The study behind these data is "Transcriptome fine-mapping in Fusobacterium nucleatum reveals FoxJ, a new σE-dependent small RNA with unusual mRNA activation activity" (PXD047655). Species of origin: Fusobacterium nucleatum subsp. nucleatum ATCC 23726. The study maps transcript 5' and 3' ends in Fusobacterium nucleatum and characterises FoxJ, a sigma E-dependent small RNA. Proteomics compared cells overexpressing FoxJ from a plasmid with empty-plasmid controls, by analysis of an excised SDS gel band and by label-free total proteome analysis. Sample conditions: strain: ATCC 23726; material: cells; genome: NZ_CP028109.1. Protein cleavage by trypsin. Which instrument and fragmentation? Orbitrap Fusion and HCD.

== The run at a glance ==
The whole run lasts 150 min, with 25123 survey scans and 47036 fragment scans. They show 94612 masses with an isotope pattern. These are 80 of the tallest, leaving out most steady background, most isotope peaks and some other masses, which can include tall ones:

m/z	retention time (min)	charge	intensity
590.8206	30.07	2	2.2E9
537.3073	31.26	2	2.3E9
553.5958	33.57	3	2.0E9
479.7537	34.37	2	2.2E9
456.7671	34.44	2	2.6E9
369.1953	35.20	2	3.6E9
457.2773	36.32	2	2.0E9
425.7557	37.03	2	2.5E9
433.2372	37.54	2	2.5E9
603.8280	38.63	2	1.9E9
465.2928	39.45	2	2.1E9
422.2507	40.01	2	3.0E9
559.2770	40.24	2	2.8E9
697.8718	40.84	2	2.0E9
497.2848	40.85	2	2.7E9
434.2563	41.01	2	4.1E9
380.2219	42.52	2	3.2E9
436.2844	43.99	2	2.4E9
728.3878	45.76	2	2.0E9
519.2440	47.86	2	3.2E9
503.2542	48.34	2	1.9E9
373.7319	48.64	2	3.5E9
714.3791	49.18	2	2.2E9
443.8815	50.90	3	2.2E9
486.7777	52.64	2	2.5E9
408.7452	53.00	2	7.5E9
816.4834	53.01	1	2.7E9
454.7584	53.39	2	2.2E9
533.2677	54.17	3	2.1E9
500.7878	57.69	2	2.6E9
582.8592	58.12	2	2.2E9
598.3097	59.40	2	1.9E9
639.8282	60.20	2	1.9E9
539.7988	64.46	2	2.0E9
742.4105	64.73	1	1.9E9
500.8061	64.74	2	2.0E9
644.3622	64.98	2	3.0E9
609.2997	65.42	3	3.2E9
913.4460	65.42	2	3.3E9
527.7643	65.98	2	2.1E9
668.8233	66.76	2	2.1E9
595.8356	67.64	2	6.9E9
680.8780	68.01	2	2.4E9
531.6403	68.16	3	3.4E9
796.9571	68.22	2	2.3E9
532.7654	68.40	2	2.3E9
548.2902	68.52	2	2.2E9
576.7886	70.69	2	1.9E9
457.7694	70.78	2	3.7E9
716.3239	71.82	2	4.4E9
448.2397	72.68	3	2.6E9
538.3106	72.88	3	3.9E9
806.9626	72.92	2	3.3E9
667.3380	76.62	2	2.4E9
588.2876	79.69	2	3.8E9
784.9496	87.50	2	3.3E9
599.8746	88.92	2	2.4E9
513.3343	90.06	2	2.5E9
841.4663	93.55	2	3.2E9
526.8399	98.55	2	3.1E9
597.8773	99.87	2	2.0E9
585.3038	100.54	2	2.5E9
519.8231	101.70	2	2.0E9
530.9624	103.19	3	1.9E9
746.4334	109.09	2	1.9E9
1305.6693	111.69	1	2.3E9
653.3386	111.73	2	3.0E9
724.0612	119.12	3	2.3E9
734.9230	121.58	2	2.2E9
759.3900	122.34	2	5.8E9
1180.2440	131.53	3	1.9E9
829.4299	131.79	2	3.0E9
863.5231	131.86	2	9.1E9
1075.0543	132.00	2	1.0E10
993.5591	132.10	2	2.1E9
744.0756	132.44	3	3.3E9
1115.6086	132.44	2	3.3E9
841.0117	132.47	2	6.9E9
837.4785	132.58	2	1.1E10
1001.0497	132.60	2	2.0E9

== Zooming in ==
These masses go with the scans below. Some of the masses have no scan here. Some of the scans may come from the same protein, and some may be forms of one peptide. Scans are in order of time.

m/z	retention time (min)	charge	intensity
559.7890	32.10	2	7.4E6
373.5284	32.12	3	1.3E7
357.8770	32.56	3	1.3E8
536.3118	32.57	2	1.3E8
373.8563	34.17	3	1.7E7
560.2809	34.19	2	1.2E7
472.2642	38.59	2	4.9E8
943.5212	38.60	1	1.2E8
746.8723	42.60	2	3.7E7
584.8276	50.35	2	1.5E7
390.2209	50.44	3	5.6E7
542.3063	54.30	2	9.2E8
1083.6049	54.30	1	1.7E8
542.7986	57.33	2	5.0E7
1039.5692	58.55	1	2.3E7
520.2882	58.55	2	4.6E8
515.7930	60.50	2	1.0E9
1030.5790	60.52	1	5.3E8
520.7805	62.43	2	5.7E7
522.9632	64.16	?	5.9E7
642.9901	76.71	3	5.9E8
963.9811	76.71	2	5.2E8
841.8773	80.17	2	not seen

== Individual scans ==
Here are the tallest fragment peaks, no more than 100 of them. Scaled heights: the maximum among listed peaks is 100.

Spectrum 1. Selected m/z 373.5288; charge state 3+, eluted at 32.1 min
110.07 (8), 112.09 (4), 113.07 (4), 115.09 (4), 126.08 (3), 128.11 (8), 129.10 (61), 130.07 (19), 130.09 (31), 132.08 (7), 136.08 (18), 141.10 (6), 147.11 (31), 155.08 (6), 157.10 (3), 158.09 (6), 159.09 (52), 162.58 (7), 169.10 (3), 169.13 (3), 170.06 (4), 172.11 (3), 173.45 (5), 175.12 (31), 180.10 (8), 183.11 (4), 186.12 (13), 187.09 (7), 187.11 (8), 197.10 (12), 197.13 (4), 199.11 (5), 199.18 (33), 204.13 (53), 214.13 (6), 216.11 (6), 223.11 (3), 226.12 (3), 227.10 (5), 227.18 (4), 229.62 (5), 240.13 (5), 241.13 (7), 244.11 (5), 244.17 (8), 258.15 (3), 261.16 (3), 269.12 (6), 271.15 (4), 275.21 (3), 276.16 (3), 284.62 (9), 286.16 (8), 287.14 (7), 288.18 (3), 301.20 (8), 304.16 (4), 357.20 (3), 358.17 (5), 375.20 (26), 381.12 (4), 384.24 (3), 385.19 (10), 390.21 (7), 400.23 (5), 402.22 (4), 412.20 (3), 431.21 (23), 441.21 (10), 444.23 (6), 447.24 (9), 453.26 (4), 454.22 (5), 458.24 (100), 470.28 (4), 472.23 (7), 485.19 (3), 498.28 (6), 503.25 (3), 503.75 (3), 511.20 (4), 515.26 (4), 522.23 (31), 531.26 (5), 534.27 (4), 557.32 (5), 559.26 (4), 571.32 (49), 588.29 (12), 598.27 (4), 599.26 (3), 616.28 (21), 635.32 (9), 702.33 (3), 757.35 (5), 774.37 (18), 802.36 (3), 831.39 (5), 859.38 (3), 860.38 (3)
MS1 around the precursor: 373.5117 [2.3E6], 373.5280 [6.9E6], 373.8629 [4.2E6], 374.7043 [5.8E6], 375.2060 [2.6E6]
Possible peptides:
- IGRGNSSGWGK	very high
Source protein: Large ribosomal subunit protein uL15 (rplO, Q8RIH5)
Interpreted peaks: 147.11 -> y1 +K | 204.13 -> y2 +G | 390.21 -> y3 +W | 447.24 -> y4 +G | 534.27 -> y5 +S | 503.25 -> y10²⁺ | 384.24 -> b4 | 498.28 -> b5 +N | 129.10 -> y1-H2O | 130.09 -> y1-NH3 | 186.12 -> y2-H2O | 187.11 -> y2-NH3 | 241.13 -> b5-NH3²⁺ | 470.28 -> a5 | 271.15 -> int GRG | 385.19 -> int GRGN | 112.09 -> imm(R-NH3) | 159.09 -> imm(W) | 503.75 -> y10²⁺+i

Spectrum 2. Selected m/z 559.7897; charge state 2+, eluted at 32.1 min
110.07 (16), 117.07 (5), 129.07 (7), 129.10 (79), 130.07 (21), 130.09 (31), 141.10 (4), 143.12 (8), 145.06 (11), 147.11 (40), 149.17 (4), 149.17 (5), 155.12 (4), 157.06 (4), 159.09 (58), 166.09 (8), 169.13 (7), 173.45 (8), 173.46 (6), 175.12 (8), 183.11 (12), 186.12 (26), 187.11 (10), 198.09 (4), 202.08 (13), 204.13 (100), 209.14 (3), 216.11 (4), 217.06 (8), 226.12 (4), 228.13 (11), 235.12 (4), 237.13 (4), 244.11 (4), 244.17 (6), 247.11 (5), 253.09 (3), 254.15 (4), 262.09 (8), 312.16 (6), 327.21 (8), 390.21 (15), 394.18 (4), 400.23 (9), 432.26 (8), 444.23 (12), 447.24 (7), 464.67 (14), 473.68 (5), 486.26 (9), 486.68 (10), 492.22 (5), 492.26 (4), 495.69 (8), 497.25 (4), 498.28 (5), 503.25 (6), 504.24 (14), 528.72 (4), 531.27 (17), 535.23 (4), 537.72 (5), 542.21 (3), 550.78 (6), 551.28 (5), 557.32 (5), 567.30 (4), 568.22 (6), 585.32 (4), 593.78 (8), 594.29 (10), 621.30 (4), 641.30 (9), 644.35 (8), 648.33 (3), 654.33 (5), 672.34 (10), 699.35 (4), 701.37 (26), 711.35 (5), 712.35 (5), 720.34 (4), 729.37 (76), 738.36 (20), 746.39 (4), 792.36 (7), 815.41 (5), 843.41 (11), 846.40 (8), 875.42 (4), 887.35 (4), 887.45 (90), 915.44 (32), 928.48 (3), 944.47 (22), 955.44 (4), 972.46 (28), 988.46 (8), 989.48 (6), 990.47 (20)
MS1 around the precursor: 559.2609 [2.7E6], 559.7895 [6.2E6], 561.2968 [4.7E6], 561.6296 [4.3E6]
The same neutral mass as scan 1, at another charge and at about the same time. Recurring here: scan 1's b5, y1, y2, y3, y4 and y10²⁺.
Possible peptides:
- IGRGNSSGWGK	very high
Source protein: Large ribosomal subunit protein uL15 (rplO, Q8RIH5)
Interpreted peaks: 147.11 -> y1 +K | 204.13 -> y2 +G | 390.21 -> y3 +W | 447.24 -> y4 +G | 621.30 -> y6 +SS | 792.36 -> y8 +GN | 503.25 -> y10²⁺ +GR | 327.21 -> b3 +IGR | 498.28 -> b5 +GN | 585.32 -> b6 +S | 672.34 -> b7 +S | 729.37 -> b8 +G | 915.44 -> b9 +W | 972.46 -> b10 +G | 129.10 -> y1-H2O | 130.09 -> y1-NH3 | 186.12 -> y2-H2O | 187.11 -> y2-NH3 | 988.46 -> y10-NH3 | 567.30 -> b6-H2O | 654.33 -> b7-H2O | 711.35 -> b8-H2O | 712.35 -> b8-NH3 | 955.44 -> b10-NH3 | 143.12 -> a2 | 557.32 -> a6 | 644.35 -> a7 | 701.37 -> a8 | 887.45 -> a9 | 944.47 -> a10 | 550.78 -> precursor-H2O²⁺ | 551.28 -> precursor-NH3²⁺ | 159.09 -> imm(W)
Another precursor seems to contribute: GAVM(ox)NPVDHPHGGGEGK (3+, m/z 558.93): 129.07 -> b2 | 228.13 -> b3 | 504.24 -> y6 | 641.30 -> y7 | 738.36 -> y8 | 875.42 -> y9

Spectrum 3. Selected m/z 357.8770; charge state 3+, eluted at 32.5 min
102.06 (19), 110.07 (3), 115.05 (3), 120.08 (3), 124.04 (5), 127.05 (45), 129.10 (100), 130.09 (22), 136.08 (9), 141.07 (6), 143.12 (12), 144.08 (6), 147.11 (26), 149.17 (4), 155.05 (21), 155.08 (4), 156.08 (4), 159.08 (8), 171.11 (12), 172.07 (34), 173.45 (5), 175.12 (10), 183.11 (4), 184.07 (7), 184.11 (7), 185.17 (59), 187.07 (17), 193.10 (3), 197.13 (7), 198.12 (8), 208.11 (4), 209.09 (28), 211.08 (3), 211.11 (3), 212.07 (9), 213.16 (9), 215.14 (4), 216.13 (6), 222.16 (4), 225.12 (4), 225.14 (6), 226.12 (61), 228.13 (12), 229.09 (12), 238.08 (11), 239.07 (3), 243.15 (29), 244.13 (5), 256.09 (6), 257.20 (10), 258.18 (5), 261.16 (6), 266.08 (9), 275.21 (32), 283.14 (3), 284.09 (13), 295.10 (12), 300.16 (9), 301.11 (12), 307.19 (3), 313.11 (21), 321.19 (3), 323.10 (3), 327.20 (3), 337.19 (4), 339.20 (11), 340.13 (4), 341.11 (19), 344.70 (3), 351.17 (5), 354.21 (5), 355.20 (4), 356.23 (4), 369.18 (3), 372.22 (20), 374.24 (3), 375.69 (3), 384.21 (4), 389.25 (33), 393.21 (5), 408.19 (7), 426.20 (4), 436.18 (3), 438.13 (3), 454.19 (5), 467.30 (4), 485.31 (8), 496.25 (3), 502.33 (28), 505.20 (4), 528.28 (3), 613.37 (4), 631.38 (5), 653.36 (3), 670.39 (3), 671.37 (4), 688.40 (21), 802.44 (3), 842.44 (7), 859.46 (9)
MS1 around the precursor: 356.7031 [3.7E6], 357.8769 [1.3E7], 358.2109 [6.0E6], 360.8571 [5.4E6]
Possible peptides:
- VLGNGELNKK	very high
Source protein: Large ribosomal subunit protein uL15 (rplO, Q8RIH5)
Interpreted peaks: 147.11 -> y1 +K | 275.21 -> y2 +K | 389.25 -> y3 +N | 502.33 -> y4 +L | 631.38 -> y5 +E | 688.40 -> y6 +G | 344.70 -> y6²⁺ | 802.44 -> y7 +N | 859.46 -> y8 +G | 213.16 -> b2 +VL | 129.10 -> y1-H2O | 130.09 -> y1-NH3 | 257.20 -> y2-H2O | 258.18 -> y2-NH3 | 372.22 -> y3-NH3 | 485.31 -> y4-NH3 | 613.37 -> y5-H2O | 307.19 -> y5-H2O²⁺ | 670.39 -> y6-H2O | 671.37 -> y6-NH3 | 393.21 -> y7-NH3²⁺ | 842.44 -> y8-NH3 | 185.17 -> a2 | 229.09 -> int GNG | 300.16 -> int GEL | 301.11 -> int NGE | 356.23 -> int LNK | 102.06 -> imm(E)

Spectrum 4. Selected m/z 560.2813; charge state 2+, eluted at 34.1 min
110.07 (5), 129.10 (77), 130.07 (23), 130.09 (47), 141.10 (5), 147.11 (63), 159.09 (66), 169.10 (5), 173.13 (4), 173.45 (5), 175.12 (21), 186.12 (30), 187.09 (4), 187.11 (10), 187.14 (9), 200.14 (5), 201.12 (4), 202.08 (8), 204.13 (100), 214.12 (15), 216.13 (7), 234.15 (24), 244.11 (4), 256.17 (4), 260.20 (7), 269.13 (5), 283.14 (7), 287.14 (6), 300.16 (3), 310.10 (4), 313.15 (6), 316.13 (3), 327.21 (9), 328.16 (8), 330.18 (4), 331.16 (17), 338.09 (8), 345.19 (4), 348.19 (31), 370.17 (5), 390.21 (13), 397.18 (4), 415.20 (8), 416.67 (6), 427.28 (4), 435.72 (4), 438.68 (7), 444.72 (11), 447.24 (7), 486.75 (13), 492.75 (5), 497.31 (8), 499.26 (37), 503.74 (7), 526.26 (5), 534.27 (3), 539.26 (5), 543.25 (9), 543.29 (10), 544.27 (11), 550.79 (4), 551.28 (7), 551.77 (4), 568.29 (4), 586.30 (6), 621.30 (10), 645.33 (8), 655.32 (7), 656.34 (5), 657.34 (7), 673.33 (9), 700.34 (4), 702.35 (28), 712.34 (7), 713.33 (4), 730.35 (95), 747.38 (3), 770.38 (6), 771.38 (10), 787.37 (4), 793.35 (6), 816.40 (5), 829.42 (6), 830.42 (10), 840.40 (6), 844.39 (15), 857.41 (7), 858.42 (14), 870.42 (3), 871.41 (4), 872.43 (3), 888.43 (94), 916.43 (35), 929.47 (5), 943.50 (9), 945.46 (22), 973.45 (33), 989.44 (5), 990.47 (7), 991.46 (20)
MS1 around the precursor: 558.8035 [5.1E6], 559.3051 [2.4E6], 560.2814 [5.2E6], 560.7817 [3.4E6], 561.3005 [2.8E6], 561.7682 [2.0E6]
Relative to scan 2, the neutral mass is about 0.98 Da heavier. The peaks in common include that scan's b3, y1, y2, y3, y4 and y6. Shifted by that mass: that scan's b5 to 499.26, b6 to 586.30, b7 to 673.33, b8 to 730.35, b9 to 916.43.
Possible peptides:
- IGRGN(deam)SSGWGK	very high
Source protein: Large ribosomal subunit protein uL15 (rplO, Q8RIH5)
Interpreted peaks: 147.11 -> y1 +K | 204.13 -> y2 +G | 390.21 -> y3 +W | 447.24 -> y4 +G | 534.27 -> y5 +S | 621.30 -> y6 +S | 793.35 -> y8 +GN(deam) | 503.74 -> y10²⁺ +GR | 327.21 -> b3 +IGR | 499.26 -> b5 +GN(deam) | 586.30 -> b6 +S | 673.33 -> b7 +S | 730.35 -> b8 +G | 916.43 -> b9 +W | 973.45 -> b10 +G | 129.10 -> y1-H2O | 130.09 -> y1-NH3 | 186.12 -> y2-H2O | 187.11 -> y2-NH3 | 989.44 -> y10-NH3 | 568.29 -> b6-H2O | 655.32 -> b7-H2O | 328.16 -> b7-H2O²⁺ | 712.34 -> b8-H2O | 645.33 -> a7 | 702.35 -> a8 | 888.43 -> a9 | 945.46 -> a10 | 551.28 -> precursor-H2O²⁺ | 551.77 -> precursor-NH3²⁺ | 244.11 -> int GW | 159.09 -> imm(W)

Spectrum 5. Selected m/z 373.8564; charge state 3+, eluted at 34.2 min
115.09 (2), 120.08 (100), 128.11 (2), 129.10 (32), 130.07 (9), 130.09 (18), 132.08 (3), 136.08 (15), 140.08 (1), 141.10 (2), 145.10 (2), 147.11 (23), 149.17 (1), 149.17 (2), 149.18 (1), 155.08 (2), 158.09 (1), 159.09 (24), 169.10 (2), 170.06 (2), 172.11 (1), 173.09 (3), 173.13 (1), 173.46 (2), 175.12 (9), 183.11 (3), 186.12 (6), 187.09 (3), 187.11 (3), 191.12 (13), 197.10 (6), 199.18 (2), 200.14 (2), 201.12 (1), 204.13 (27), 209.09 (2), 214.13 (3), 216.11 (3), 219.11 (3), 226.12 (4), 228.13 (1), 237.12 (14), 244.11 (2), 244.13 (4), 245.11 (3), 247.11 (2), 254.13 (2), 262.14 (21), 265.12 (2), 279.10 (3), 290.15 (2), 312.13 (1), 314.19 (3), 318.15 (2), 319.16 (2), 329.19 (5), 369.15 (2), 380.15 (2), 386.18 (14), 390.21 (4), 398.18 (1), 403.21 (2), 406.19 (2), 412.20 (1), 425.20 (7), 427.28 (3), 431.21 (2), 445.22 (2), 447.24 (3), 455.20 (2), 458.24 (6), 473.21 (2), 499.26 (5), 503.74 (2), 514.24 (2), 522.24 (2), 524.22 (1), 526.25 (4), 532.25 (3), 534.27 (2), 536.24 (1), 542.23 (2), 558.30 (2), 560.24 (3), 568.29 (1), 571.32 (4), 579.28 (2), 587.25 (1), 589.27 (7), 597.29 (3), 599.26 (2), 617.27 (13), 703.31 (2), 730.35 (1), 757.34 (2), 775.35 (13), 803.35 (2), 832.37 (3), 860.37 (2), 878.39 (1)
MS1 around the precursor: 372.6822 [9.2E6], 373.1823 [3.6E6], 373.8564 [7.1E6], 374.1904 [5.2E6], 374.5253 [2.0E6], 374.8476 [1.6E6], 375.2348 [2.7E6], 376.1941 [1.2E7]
Same neutral mass as scan 4, in a different charge state and at about the same time. The peaks in common include scan 4's b5, b8, y1, y2, y3, y4, y5 and y10²⁺.
Possible peptides:
- IGRGN(deam)SSGWGK	high
Source protein: Large ribosomal subunit protein uL15 (rplO, Q8RIH5)
Interpreted peaks: 147.11 -> y1 +K | 204.13 -> y2 +G | 390.21 -> y3 +W | 447.24 -> y4 +G | 534.27 -> y5 +S | 265.12 -> y8³⁺ +GN(deam)S | 503.74 -> y10²⁺ +GR | 499.26 -> b5 | 730.35 -> b8 +SSG | 129.10 -> y1-H2O | 130.09 -> y1-NH3 | 186.12 -> y2-H2O | 187.11 -> y2-NH3 | 568.29 -> b6-H2O | 386.18 -> int GRGN(deam) | 159.09 -> imm(W)

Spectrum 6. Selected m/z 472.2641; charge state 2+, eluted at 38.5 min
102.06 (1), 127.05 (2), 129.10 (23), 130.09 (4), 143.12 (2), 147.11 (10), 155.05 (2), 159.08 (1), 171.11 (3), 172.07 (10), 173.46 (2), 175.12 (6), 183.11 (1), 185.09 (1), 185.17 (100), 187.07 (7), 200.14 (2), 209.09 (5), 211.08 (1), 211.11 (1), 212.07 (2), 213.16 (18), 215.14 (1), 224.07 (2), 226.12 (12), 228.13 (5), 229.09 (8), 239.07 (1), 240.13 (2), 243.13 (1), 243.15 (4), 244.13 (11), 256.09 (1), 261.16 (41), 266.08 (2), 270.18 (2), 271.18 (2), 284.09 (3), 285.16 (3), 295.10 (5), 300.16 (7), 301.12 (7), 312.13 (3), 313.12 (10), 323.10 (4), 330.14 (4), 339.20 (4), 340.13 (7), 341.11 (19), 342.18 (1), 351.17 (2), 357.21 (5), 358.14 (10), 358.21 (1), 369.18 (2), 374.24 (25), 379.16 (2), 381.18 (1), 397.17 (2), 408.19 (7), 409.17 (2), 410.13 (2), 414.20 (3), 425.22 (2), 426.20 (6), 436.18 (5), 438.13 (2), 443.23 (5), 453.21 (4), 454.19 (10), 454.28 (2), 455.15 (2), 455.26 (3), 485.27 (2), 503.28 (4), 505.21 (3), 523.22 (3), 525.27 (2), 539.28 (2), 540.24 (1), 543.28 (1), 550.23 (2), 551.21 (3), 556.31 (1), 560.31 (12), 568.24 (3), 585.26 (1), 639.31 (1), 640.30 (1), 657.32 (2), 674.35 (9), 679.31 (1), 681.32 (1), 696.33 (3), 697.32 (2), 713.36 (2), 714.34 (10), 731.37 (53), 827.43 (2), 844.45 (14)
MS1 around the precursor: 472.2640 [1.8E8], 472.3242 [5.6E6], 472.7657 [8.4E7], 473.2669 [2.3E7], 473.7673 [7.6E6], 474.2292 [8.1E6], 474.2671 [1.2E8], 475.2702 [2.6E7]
Compared with scan 3, this peptide measures about 128.10 Da lighter. Shared peaks include scan 3's b2 and y1. Moved by the same mass: that scan's y3 to 261.16 (y2 here), y4 to 374.24 (y3 here), y5 to 503.28 (y4 here), y6 to 560.31 (y5 here), y7 to 674.35 (y6 here).
Possible peptides:
- VLGNGELNK	very high
Source protein: Large ribosomal subunit protein uL15 (rplO, Q8RIH5)
Interpreted peaks: 147.11 -> y1 +K | 261.16 -> y2 +N | 374.24 -> y3 +L | 503.28 -> y4 +E | 560.31 -> y5 +G | 674.35 -> y6 +N | 731.37 -> y7 +G | 844.45 -> y8 +L | 213.16 -> b2 +VL | 270.18 -> b3 +G | 129.10 -> y1-H2O | 130.09 -> y1-NH3 | 243.15 -> y2-H2O | 244.13 -> y2-NH3 | 357.21 -> y3-NH3 | 485.27 -> y4-H2O | 543.28 -> y5-NH3 | 657.32 -> y6-NH3 | 713.36 -> y7-H2O | 714.34 -> y7-NH3 | 827.43 -> y8-NH3 | 185.17 -> a2 | 143.12 -> int LG-CO | 159.08 -> int GE-CO | 171.11 -> int LG | 172.07 -> int GN | 187.07 -> int GE | 200.14 -> int LN-CO | 215.14 -> int EL-CO | 228.13 -> int LN | 229.09 -> int GNG | 243.13 -> int EL | 285.16 -> int LGN | 300.16 -> int GEL | 301.12 -> int NGE | 342.18 -> int LGNG | 358.14 -> int GNGE | 414.20 -> int NGEL | 102.06 -> imm(E)

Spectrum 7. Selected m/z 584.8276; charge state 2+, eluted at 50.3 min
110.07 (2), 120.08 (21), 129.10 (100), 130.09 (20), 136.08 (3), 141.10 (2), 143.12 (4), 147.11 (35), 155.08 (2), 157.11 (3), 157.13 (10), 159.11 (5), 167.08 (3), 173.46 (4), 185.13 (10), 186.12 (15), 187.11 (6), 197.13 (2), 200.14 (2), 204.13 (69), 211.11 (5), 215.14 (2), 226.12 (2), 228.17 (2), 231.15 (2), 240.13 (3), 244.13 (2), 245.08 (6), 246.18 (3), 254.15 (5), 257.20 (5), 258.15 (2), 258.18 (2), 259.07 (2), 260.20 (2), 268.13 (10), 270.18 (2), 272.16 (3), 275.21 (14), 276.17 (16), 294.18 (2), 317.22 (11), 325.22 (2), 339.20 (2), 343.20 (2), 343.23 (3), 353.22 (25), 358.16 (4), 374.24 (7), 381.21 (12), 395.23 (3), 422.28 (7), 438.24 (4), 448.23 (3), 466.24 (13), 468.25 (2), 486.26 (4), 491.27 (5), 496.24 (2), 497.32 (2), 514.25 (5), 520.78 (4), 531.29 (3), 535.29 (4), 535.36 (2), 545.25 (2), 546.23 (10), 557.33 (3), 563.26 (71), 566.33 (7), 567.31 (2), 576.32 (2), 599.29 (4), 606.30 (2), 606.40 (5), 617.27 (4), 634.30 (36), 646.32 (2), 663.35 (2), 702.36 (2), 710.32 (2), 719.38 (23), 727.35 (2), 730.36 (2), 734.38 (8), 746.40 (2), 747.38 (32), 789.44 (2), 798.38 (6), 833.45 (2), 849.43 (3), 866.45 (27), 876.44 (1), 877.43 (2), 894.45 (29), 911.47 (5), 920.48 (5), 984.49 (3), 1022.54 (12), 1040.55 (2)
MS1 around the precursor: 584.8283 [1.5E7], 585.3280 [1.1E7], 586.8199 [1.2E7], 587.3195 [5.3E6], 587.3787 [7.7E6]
Possible peptides:
- RGFSN(deam)AIFKK	very high
Source protein: Large ribosomal subunit protein uL15 (rplO, Q8RIH5)
Interpreted peaks: 147.11 -> y1 +K | 275.21 -> y2 +K | 422.28 -> y3 +F | 535.36 -> y4 +I | 606.40 -> y5 +A | 448.23 -> b4 | 563.26 -> b5 +N(deam) | 634.30 -> b6 +A | 747.38 -> b7 +I | 894.45 -> b8 +F | 1022.54 -> b9 +K | 129.10 -> y1-H2O | 130.09 -> y1-NH3 | 257.20 -> y2-H2O | 258.18 -> y2-NH3 | 545.25 -> b5-H2O | 546.23 -> b5-NH3 | 617.27 -> b6-NH3 | 730.36 -> b7-NH3 | 876.44 -> b8-H2O | 877.43 -> b8-NH3 | 606.30 -> a6 | 719.38 -> a7 | 866.45 -> a8 | 576.32 -> precursor-NH3²⁺ | 120.08 -> imm(F)

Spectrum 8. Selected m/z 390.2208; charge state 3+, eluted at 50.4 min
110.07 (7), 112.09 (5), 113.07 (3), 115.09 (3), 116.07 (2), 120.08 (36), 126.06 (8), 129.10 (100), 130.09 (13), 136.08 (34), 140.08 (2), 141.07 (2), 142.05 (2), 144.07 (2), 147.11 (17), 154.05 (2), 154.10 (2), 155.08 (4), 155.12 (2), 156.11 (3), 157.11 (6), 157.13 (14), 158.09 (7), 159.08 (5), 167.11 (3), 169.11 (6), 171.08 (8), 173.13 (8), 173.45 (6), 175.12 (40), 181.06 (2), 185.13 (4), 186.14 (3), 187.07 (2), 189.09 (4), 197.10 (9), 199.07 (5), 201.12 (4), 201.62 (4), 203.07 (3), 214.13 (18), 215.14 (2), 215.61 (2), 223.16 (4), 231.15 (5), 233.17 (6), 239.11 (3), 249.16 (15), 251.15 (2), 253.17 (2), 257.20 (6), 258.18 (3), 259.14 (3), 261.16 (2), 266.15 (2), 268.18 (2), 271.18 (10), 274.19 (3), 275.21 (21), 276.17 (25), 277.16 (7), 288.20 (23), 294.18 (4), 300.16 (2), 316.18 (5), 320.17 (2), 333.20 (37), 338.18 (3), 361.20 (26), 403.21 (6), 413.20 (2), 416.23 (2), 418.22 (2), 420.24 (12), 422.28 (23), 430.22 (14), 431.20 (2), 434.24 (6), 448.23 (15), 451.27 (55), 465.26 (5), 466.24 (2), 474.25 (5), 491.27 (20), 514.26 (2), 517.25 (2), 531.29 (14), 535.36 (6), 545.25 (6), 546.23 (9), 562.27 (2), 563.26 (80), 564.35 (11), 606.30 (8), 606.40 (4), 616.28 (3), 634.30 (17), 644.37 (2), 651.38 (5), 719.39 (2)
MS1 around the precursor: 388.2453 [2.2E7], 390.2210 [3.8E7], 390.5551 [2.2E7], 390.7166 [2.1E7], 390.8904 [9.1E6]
The same neutral mass as scan 7, at another charge and at about the same time. The peaks in common include that scan's b4, b5, b6, y1, y2, y3, y4 and y5.
Possible peptides:
- RGFSN(deam)AIFKK	very high
Source protein: Large ribosomal subunit protein uL15 (rplO, Q8RIH5)
Interpreted peaks: 147.11 -> y1 +K | 275.21 -> y2 +K | 422.28 -> y3 +F | 535.36 -> y4 +I | 268.18 -> y4²⁺ | 606.40 -> y5 +A | 214.13 -> b2 +RG | 361.20 -> b3 +F | 448.23 -> b4 +S | 563.26 -> b5 +N(deam) | 634.30 -> b6 +A | 129.10 -> y1-H2O | 130.09 -> y1-NH3 | 257.20 -> y2-H2O | 258.18 -> y2-NH3 | 197.10 -> b2-NH3 | 430.22 -> b4-H2O | 431.20 -> b4-NH3 | 215.61 -> b4-H2O²⁺ | 545.25 -> b5-H2O | 546.23 -> b5-NH3 | 616.28 -> b6-H2O | 186.14 -> a2 | 333.20 -> a3 | 420.24 -> a4 | 606.30 -> a6 | 300.16 -> int N(deam)AI | 112.09 -> imm(R-NH3) | 120.08 -> imm(F)

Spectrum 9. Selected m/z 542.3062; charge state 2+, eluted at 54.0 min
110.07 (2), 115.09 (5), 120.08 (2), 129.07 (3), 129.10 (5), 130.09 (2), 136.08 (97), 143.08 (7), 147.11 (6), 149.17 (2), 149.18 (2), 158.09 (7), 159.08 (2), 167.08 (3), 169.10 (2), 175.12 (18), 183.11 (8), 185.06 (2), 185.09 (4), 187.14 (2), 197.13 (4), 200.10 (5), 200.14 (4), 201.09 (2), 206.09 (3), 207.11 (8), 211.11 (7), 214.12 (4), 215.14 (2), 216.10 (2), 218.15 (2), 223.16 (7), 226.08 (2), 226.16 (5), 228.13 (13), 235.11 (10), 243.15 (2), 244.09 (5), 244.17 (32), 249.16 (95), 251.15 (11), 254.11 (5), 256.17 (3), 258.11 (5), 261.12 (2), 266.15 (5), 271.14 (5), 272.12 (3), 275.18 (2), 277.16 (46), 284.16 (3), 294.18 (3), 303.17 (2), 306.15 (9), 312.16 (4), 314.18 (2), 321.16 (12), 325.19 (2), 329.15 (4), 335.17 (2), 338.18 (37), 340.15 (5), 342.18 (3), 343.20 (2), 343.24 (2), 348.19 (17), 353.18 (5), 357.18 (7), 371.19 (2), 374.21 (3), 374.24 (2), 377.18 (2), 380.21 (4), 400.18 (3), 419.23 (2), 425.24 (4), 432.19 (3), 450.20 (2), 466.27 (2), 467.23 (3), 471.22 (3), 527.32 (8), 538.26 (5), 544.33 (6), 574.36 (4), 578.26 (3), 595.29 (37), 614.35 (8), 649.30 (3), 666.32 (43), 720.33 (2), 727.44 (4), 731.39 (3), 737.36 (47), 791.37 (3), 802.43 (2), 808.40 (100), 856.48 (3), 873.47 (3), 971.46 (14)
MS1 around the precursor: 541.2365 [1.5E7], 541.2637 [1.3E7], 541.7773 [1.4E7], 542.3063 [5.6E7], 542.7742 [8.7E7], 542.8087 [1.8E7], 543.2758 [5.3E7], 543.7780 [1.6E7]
Possible peptides:
- LNELSPSVPK	high
Source protein: Large ribosomal subunit protein uL15 (rplO, Q8RIH5)
Interpreted peaks: 147.11 -> y1 +K | 244.17 -> y2 +P | 343.24 -> y3 +V | 527.32 -> y5 +PS | 614.35 -> y6 +S | 727.44 -> y7 +L | 856.48 -> y8 +E | 228.13 -> b2 +LN | 357.18 -> b3 +E | 129.10 -> y1-H2O | 130.09 -> y1-NH3 | 226.16 -> y2-H2O | 211.11 -> b2-NH3 | 340.15 -> b3-NH3 | 200.14 -> a2
Another precursor seems to contribute: LYAAAGAEYR (2+, m/z 542.78): 175.12 -> y1 | 277.16 -> b2 | 338.18 -> y2 | 348.19 -> b3 | 419.23 -> b4 | 467.23 -> y3 | 538.26 -> y4 | 595.29 -> y5 | 666.32 -> y6 | 737.36 -> y7 | 808.40 -> y8 | 971.46 -> y9

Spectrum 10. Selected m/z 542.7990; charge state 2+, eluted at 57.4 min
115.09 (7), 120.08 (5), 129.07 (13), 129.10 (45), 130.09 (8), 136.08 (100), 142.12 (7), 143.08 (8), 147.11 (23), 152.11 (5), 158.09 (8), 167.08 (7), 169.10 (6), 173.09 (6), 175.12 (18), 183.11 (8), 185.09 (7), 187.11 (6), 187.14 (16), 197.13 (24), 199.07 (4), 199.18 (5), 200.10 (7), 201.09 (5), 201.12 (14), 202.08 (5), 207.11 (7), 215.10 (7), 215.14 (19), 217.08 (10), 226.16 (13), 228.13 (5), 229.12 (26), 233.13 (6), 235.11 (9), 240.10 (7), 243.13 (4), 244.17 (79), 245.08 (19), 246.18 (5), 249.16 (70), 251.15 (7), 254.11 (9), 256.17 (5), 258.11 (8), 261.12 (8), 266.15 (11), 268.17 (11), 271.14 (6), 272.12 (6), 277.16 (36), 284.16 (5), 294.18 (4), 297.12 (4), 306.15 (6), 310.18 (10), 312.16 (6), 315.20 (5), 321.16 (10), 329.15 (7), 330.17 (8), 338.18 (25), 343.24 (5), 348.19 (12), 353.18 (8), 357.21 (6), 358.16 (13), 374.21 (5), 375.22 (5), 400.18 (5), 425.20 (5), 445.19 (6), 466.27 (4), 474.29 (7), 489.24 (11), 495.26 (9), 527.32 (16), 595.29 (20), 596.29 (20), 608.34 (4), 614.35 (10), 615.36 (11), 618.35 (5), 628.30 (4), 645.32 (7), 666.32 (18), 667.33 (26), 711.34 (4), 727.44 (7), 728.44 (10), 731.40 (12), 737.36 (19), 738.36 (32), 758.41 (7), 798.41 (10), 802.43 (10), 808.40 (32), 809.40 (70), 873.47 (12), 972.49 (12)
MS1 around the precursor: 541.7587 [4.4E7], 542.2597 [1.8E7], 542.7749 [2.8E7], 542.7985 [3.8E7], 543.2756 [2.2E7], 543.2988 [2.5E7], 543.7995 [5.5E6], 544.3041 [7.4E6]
Relative to scan 9, this peptide measures about 0.99 Da heavier. Shared peaks include scan 9's y1, y2, y3, y5, y6 and y7. Moved by the same mass: that scan's b2 to 229.12, b3 to 358.16.
Possible peptides:
- LN(deam)ELSPSVPK	very high
Source protein: Large ribosomal subunit protein uL15 (rplO, Q8RIH5)
Interpreted peaks: 147.11 -> y1 +K | 244.17 -> y2 +P | 343.24 -> y3 +V | 527.32 -> y5 +PS | 614.35 -> y6 +S | 727.44 -> y7 +L | 229.12 -> b2 +LN(deam) | 358.16 -> b3 +E | 129.10 -> y1-H2O | 130.09 -> y1-NH3 | 226.16 -> y2-H2O | 201.12 -> a2 | 330.17 -> a3

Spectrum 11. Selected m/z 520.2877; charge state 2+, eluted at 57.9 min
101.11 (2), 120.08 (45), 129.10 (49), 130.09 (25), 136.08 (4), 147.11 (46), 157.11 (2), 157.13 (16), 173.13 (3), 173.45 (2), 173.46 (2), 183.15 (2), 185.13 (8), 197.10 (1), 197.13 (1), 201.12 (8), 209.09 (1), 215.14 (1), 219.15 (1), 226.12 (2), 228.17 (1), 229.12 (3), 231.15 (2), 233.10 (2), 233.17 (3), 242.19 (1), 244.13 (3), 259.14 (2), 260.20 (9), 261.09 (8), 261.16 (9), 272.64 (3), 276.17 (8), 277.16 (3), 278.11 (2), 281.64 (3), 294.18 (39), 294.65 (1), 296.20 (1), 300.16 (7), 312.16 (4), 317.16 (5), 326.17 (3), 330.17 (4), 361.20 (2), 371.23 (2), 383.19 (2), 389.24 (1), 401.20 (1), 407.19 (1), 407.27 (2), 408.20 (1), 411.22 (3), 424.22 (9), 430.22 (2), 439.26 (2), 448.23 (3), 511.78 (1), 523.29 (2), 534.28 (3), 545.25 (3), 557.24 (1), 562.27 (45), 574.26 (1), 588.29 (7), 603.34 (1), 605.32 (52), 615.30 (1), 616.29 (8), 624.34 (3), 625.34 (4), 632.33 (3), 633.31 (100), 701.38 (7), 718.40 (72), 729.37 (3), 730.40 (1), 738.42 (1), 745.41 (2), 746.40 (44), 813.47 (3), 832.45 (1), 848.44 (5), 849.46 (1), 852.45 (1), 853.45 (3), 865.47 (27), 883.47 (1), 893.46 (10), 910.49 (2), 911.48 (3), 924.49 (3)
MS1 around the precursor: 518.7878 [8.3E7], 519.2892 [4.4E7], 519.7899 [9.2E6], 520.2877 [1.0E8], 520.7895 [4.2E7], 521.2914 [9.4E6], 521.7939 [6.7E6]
Compared with scan 8, this peptide measures about 129.08 Da lighter. Recurring here: scan 8's b3, b4 and y1.
Possible peptides:
- RGFSNAIFK	very high
Source protein: Large ribosomal subunit protein uL15 (rplO, Q8RIH5)
Interpreted peaks: 147.11 -> y1 +K | 294.18 -> y2 +F | 407.27 -> y3 +I | 883.47 -> y8 | 361.20 -> b3 +RGF | 448.23 -> b4 +S | 562.27 -> b5 +N | 281.64 -> b5²⁺ | 633.31 -> b6 +A | 317.16 -> b6²⁺ | 746.40 -> b7 +I | 893.46 -> b8 +F | 129.10 -> y1-H2O | 130.09 -> y1-NH3 | 276.17 -> y2-H2O | 277.16 -> y2-NH3 | 197.10 -> b2-NH3 | 430.22 -> b4-H2O | 545.25 -> b5-NH3 | 272.64 -> b5-H2O²⁺ | 615.30 -> b6-H2O | 616.29 -> b6-NH3 | 729.37 -> b7-NH3 | 534.28 -> a5 | 605.32 -> a6 | 718.40 -> a7 | 865.47 -> a8 | 511.78 -> precursor-NH3²⁺ | 101.11 -> imm(K) | 120.08 -> imm(F)
Another precursor seems to contribute: LADITVYNK (2+, m/z 518.79): 185.13 -> b2 | 261.16 -> y2 | 300.16 -> b3 | 424.22 -> y3 | 523.29 -> y4 | 624.34 -> y5 | 852.45 -> y7

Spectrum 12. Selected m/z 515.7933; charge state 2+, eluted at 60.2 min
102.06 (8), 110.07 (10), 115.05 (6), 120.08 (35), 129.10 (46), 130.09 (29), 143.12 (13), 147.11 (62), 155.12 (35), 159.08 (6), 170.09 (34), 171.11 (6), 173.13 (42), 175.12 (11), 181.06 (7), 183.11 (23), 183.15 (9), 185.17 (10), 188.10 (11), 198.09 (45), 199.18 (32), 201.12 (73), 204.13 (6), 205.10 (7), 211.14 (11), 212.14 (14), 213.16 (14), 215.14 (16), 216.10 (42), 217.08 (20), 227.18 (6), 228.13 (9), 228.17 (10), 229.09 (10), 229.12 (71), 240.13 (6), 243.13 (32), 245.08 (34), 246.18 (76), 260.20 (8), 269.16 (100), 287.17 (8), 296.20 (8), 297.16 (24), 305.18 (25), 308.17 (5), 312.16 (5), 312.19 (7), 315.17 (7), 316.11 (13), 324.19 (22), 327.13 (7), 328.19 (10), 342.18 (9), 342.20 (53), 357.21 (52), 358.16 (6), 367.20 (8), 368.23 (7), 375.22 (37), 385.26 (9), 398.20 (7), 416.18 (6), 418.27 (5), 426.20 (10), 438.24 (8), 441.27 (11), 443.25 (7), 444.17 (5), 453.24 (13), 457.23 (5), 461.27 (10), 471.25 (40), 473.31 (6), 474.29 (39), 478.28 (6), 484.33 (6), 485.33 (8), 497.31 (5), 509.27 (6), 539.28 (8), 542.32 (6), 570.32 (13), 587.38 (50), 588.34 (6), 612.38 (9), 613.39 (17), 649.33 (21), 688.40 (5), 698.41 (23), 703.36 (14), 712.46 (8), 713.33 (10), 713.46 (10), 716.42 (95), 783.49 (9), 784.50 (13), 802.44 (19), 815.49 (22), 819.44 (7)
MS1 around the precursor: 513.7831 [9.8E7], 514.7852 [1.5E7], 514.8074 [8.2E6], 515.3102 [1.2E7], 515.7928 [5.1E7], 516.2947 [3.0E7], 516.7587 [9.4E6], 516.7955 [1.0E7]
Possible peptides:
- GGTVELVEVK	very high
Source protein: Large ribosomal subunit protein uL15 (rplO, Q8RIH5)
Interpreted peaks: 147.11 -> y1 +K | 246.18 -> y2 +V | 375.22 -> y3 +E | 474.29 -> y4 +V | 587.38 -> y5 +L | 716.42 -> y6 +E | 815.49 -> y7 +V | 115.05 -> b2 +GG | 216.10 -> b3 +T | 315.17 -> b4 +V | 129.10 -> y1-H2O | 130.09 -> y1-NH3 | 228.17 -> y2-H2O | 357.21 -> y3-H2O | 698.41 -> y6-H2O | 478.28 -> y9-H2O²⁺ | 198.09 -> b3-H2O | 297.16 -> b4-H2O | 426.20 -> b5-H2O | 539.28 -> b6-H2O | 188.10 -> a3 | 287.17 -> a4 | 324.19 -> int VEL-H2O | 328.19 -> int VEV | 342.20 -> int VEL | 441.27 -> int VELV | 443.25 -> int TVEL | 471.25 -> int ELVE | 102.06 -> imm(E)

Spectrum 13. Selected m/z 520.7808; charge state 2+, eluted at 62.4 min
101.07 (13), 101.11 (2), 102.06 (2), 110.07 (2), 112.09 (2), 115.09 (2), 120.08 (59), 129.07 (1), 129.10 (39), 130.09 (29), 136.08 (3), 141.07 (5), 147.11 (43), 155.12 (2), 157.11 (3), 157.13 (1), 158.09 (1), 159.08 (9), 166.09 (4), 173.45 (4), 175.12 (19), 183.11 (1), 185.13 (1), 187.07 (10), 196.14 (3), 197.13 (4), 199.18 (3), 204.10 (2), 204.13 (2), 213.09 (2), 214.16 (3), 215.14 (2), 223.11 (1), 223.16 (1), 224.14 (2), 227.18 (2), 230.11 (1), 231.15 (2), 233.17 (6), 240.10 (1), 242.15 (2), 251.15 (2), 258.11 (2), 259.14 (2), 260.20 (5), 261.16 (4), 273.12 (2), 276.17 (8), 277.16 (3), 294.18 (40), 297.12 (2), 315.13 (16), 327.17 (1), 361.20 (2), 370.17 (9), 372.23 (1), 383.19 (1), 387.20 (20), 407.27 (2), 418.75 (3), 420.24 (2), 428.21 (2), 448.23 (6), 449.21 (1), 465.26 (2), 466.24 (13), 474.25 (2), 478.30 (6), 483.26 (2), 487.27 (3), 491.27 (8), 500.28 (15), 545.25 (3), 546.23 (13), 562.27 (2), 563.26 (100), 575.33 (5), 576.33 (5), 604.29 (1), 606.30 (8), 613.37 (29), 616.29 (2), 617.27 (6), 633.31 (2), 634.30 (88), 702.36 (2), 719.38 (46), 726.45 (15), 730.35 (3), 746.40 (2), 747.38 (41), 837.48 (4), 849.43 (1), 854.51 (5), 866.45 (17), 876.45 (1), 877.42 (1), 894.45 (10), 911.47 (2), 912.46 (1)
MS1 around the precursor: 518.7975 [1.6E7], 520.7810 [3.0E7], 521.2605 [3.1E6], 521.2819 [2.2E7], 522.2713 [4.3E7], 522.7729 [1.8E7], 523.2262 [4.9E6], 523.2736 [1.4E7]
Compared with scan 11, the neutral mass is about 0.99 Da heavier. The peaks in common include scan 11's b3, b4, y1, y2 and y3. Shifted by that mass: scan 11's b5 to 563.26, b6 to 634.30, b7 to 747.38, b8 to 894.45.
Possible peptides:
- RGFSN(deam)AIFK	very high
Source protein: Large ribosomal subunit protein uL15 (rplO, Q8RIH5)
Interpreted peaks: 147.11 -> y1 +K | 294.18 -> y2 +F | 407.27 -> y3 +I | 478.30 -> y4 +A | 361.20 -> b3 +RGF | 448.23 -> b4 +S | 563.26 -> b5 +N(deam) | 634.30 -> b6 +A | 747.38 -> b7 +I | 894.45 -> b8 +F | 129.10 -> y1-H2O | 130.09 -> y1-NH3 | 276.17 -> y2-H2O | 277.16 -> y2-NH3 | 545.25 -> b5-H2O | 546.23 -> b5-NH3 | 616.29 -> b6-H2O | 617.27 -> b6-NH3 | 730.35 -> b7-NH3 | 877.42 -> b8-NH3 | 420.24 -> a4 | 606.30 -> a6 | 719.38 -> a7 | 866.45 -> a8 | 157.13 -> int AI-CO | 159.08 -> int N(deam)A-CO | 185.13 -> int AI | 187.07 -> int N(deam)A | 233.17 -> int IF-CO | 261.16 -> int IF | 101.11 -> imm(K) | 112.09 -> imm(R-NH3) | 120.08 -> imm(F)

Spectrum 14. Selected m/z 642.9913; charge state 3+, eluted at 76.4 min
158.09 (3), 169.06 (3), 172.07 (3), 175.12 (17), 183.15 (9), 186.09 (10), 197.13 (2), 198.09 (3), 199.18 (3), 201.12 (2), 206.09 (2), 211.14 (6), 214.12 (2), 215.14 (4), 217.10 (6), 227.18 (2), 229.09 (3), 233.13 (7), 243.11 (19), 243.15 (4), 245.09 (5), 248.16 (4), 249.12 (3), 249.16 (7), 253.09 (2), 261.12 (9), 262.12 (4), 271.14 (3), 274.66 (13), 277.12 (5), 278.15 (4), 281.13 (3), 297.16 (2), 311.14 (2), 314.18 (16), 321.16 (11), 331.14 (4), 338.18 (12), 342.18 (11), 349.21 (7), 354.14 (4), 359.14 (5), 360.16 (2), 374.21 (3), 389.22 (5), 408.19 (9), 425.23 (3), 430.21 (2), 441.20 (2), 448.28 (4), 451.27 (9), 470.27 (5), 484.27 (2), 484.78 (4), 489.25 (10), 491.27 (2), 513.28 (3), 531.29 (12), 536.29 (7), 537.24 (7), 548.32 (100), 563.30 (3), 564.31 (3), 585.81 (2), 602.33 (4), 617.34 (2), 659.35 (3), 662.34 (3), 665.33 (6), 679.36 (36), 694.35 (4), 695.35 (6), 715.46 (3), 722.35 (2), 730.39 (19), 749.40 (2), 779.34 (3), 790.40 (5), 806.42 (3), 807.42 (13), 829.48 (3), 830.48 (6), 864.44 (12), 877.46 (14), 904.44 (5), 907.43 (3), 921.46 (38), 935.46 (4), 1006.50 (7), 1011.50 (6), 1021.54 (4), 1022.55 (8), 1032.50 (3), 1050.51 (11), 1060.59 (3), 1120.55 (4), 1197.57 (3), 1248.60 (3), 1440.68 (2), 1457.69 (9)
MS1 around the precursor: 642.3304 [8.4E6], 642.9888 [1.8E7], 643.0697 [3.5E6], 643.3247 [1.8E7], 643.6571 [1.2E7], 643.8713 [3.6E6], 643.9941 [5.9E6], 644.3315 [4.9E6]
Possible peptides:
- AGGGVKPYFEGGQMPIYR	very high
Source protein: Large ribosomal subunit protein uL15 (rplO, Q8RIH5)
Interpreted peaks: 175.12 -> y1 +R | 338.18 -> y2 +Y | 451.27 -> y3 +I | 548.32 -> y4 +P | 274.66 -> y4²⁺ | 679.36 -> y5 +M | 807.42 -> y6 +Q | 864.44 -> y7 +G | 921.46 -> y8 +G | 1050.51 -> y9 +E | 1197.57 -> y10 +F | 1457.69 -> y12 +PY | 186.09 -> b3 +AGG | 243.11 -> b4 +G | 342.18 -> b5 +V | 470.27 -> b6 +K | 730.39 -> b8 +PY | 877.46 -> b9 +F | 1006.50 -> b10 +E | 1120.55 -> b12 +GG | 1248.60 -> b13 +Q | 321.16 -> y2-NH3 | 531.29 -> y4-NH3 | 662.34 -> y5-NH3 | 790.40 -> y6-NH3 | 904.44 -> y8-NH3 | 1032.50 -> y9-H2O | 1440.68 -> y12-NH3 | 158.09 -> a3 | 314.18 -> a5 | 172.07 -> int GGG | 183.15 -> int PI-CO | 211.14 -> int PI | 214.12 -> int GGV | 233.13 -> int PY-CO | 249.12 -> int FE-CO | 261.12 -> int PY | 271.14 -> int GGGV | 277.12 -> int FE | 311.14 -> int YF | 374.21 -> int PIY | 389.22 -> int KPY | 408.19 -> int PYF | 536.29 -> int KPYF | 537.24 -> int PYFE

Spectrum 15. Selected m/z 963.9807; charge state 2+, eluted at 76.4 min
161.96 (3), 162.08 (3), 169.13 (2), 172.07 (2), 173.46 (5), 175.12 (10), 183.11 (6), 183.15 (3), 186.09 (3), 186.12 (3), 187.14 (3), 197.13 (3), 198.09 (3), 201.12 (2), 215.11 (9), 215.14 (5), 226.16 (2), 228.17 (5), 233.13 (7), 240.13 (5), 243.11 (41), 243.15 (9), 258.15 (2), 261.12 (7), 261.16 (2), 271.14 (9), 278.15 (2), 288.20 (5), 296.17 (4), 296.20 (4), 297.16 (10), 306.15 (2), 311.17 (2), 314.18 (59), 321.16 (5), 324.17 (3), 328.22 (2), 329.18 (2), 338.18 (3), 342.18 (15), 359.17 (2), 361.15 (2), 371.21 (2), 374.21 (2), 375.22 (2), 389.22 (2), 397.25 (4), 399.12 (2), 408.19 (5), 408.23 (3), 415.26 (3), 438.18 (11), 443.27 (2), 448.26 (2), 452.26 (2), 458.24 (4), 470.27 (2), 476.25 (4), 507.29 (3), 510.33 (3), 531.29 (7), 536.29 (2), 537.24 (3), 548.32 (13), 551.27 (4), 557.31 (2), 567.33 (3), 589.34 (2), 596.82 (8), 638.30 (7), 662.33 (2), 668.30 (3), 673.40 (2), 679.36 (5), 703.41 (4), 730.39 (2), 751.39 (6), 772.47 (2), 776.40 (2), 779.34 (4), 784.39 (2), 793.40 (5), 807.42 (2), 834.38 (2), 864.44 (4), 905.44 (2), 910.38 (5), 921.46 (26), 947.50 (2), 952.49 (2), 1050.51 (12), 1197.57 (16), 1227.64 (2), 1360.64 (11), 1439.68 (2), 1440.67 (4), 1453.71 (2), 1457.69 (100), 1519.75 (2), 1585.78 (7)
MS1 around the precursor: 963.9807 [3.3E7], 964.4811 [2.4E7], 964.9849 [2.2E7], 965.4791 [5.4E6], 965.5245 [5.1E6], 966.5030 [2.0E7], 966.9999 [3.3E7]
Same neutral mass as scan 14, in a different charge state and at about the same time. Shared peaks include scan 14's y4, y5, y6, y7, y8, y9, y10 and y12.
Possible peptides:
- AGGGVKPYFEGGQMPIYR	very high
Source protein: Large ribosomal subunit protein uL15 (rplO, Q8RIH5)
Interpreted peaks: 175.12 -> y1 +R | 338.18 -> y2 +Y | 548.32 -> y4 +PI | 679.36 -> y5 +M | 807.42 -> y6 +Q | 864.44 -> y7 +G | 921.46 -> y8 +G | 1050.51 -> y9 +E | 1197.57 -> y10 +F | 1360.64 -> y11 +Y | 1457.69 -> y12 +P | 1585.78 -> y13 +K | 793.40 -> y13²⁺ | 186.09 -> b3 +AGG | 243.11 -> b4 +G | 342.18 -> b5 +V | 470.27 -> b6 +K | 567.33 -> b7 +P | 730.39 -> b8 +Y | 321.16 -> y2-NH3 | 531.29 -> y4-NH3 | 662.33 -> y5-NH3 | 1439.68 -> y12-H2O | 1440.67 -> y12-NH3 | 784.39 -> y13-H2O²⁺ | 324.17 -> b5-H2O | 452.26 -> b6-H2O | 215.11 -> a4 | 314.18 -> a5 | 172.07 -> int GGG | 226.16 -> int KP | 228.17 -> int VK | 233.13 -> int PY-CO | 261.12 -> int PY | 271.14 -> int GGGV | 374.21 -> int PIY | 389.22 -> int KPY | 408.19 -> int PYF | 536.29 -> int KPYF | 537.24 -> int PYFE

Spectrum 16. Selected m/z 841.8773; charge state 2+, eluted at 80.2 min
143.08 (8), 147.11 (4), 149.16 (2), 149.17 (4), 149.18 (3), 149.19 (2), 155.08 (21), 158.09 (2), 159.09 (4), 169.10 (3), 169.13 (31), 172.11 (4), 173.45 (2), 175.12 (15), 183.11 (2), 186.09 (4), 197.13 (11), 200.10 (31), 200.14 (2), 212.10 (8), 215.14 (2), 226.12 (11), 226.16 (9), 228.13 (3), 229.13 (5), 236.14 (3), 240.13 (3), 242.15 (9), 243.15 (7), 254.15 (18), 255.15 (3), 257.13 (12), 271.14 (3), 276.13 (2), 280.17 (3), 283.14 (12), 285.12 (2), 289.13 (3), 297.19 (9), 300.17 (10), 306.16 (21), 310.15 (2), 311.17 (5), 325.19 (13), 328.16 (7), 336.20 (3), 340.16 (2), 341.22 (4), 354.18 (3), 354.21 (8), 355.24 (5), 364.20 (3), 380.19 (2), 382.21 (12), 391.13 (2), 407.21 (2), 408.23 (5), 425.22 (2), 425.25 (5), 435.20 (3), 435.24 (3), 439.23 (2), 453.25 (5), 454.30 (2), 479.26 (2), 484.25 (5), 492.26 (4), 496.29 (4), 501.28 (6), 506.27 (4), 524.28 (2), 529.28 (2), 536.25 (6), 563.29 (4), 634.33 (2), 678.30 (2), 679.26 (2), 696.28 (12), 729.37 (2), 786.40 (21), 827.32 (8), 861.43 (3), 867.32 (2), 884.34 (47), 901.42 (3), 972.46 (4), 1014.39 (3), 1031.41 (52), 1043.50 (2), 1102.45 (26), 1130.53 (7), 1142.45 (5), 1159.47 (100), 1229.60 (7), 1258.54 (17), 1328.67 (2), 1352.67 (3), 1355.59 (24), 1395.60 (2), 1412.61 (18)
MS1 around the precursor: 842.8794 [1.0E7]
Possible peptides:
- AAGAGPVGAFGMC(cam)TEMR	very high
Source protein: Sodium:neurotransmitter symporter family protein (HMPREF0397_1803, D5RF18)
Interpreted peaks: 175.12 -> y1 +R | 306.16 -> y2 +M | 435.20 -> y3 +E | 536.25 -> y4 +T | 696.28 -> y5 +C(cam) | 827.32 -> y6 +M | 884.34 -> y7 +G | 1031.41 -> y8 +F | 1102.45 -> y9 +A | 1159.47 -> y10 +G | 1258.54 -> y11 +V | 1355.59 -> y12 +P | 678.30 -> y12²⁺ | 1412.61 -> y13 +G | 143.08 -> b2 +AA | 200.10 -> b3 +G | 271.14 -> b4 +A | 328.16 -> b5 +G | 425.22 -> b6 +P | 524.28 -> b7 +V | 158.09 -> y1-NH3 | 289.13 -> y2-NH3 | 679.26 -> y5-NH3 | 867.32 -> y7-NH3 | 1014.39 -> y8-NH3 | 1142.45 -> y10-NH3 | 1395.60 -> y13-NH3 | 310.15 -> b5-H2O | 407.21 -> b6-H2O | 506.27 -> b7-H2O | 563.29 -> b8-H2O | 634.33 -> b9-H2O | 172.11 -> a3 | 243.15 -> a4 | 300.17 -> a5 | 496.29 -> a7 | 155.08 -> int GP | 169.13 -> int PV-CO | 186.09 -> int GAG | 197.13 -> int PV | 226.12 -> int AGP | 228.13 -> int VGA | 254.15 -> int GPV | 257.13 -> int AGAG | 276.13 -> int GAF | 283.14 -> int GAGP | 311.17 -> int GPVG | 325.19 -> int AGPV | 391.13 -> int C(cam)TE | 529.28 -> int PVGAFG

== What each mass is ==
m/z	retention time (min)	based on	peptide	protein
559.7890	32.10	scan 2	IGRGNSSGWGK	rplO
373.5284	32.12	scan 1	IGRGNSSGWGK	rplO
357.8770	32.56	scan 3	VLGNGELNKK	rplO
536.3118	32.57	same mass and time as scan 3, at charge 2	VLGNGELNKK	rplO
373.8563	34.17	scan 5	IGRGN(deam)SSGWGK	rplO
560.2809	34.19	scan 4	IGRGN(deam)SSGWGK	rplO
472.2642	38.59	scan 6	VLGNGELNK	rplO
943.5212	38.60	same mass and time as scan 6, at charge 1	VLGNGELNK	rplO
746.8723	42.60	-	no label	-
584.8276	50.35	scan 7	RGFSN(deam)AIFKK	rplO
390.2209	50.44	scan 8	RGFSN(deam)AIFKK	rplO
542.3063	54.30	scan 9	LNELSPSVPK	rplO
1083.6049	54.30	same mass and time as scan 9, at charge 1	LNELSPSVPK	rplO
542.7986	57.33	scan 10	LN(deam)ELSPSVPK	rplO
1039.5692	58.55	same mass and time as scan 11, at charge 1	RGFSNAIFK	rplO
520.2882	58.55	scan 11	RGFSNAIFK	rplO
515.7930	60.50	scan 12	GGTVELVEVK	rplO
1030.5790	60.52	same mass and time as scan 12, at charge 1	GGTVELVEVK	rplO
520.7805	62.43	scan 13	RGFSN(deam)AIFK	rplO
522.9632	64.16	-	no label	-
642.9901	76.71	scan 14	AGGGVKPYFEGGQMPIYR	rplO
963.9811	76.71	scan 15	AGGGVKPYFEGGQMPIYR	rplO
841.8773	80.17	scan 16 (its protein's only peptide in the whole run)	AAGAGPVGAFGMC(cam)TEMR	Sodium:neurotransmitter symporter family protein (D5RF18) (rests on one peptide)

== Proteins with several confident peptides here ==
- Scans 1, 2, 3, 4, 5, 6, 7, 8, 9, 10, 11, 12, 13, 14 and 15: 8 peptides of Large ribosomal subunit protein uL15 (rplO, Q8RIH5). These scans cover residues 3-12, 18-28, 41-58, 63-72, 112-121 and 141-150 of its 159 residues.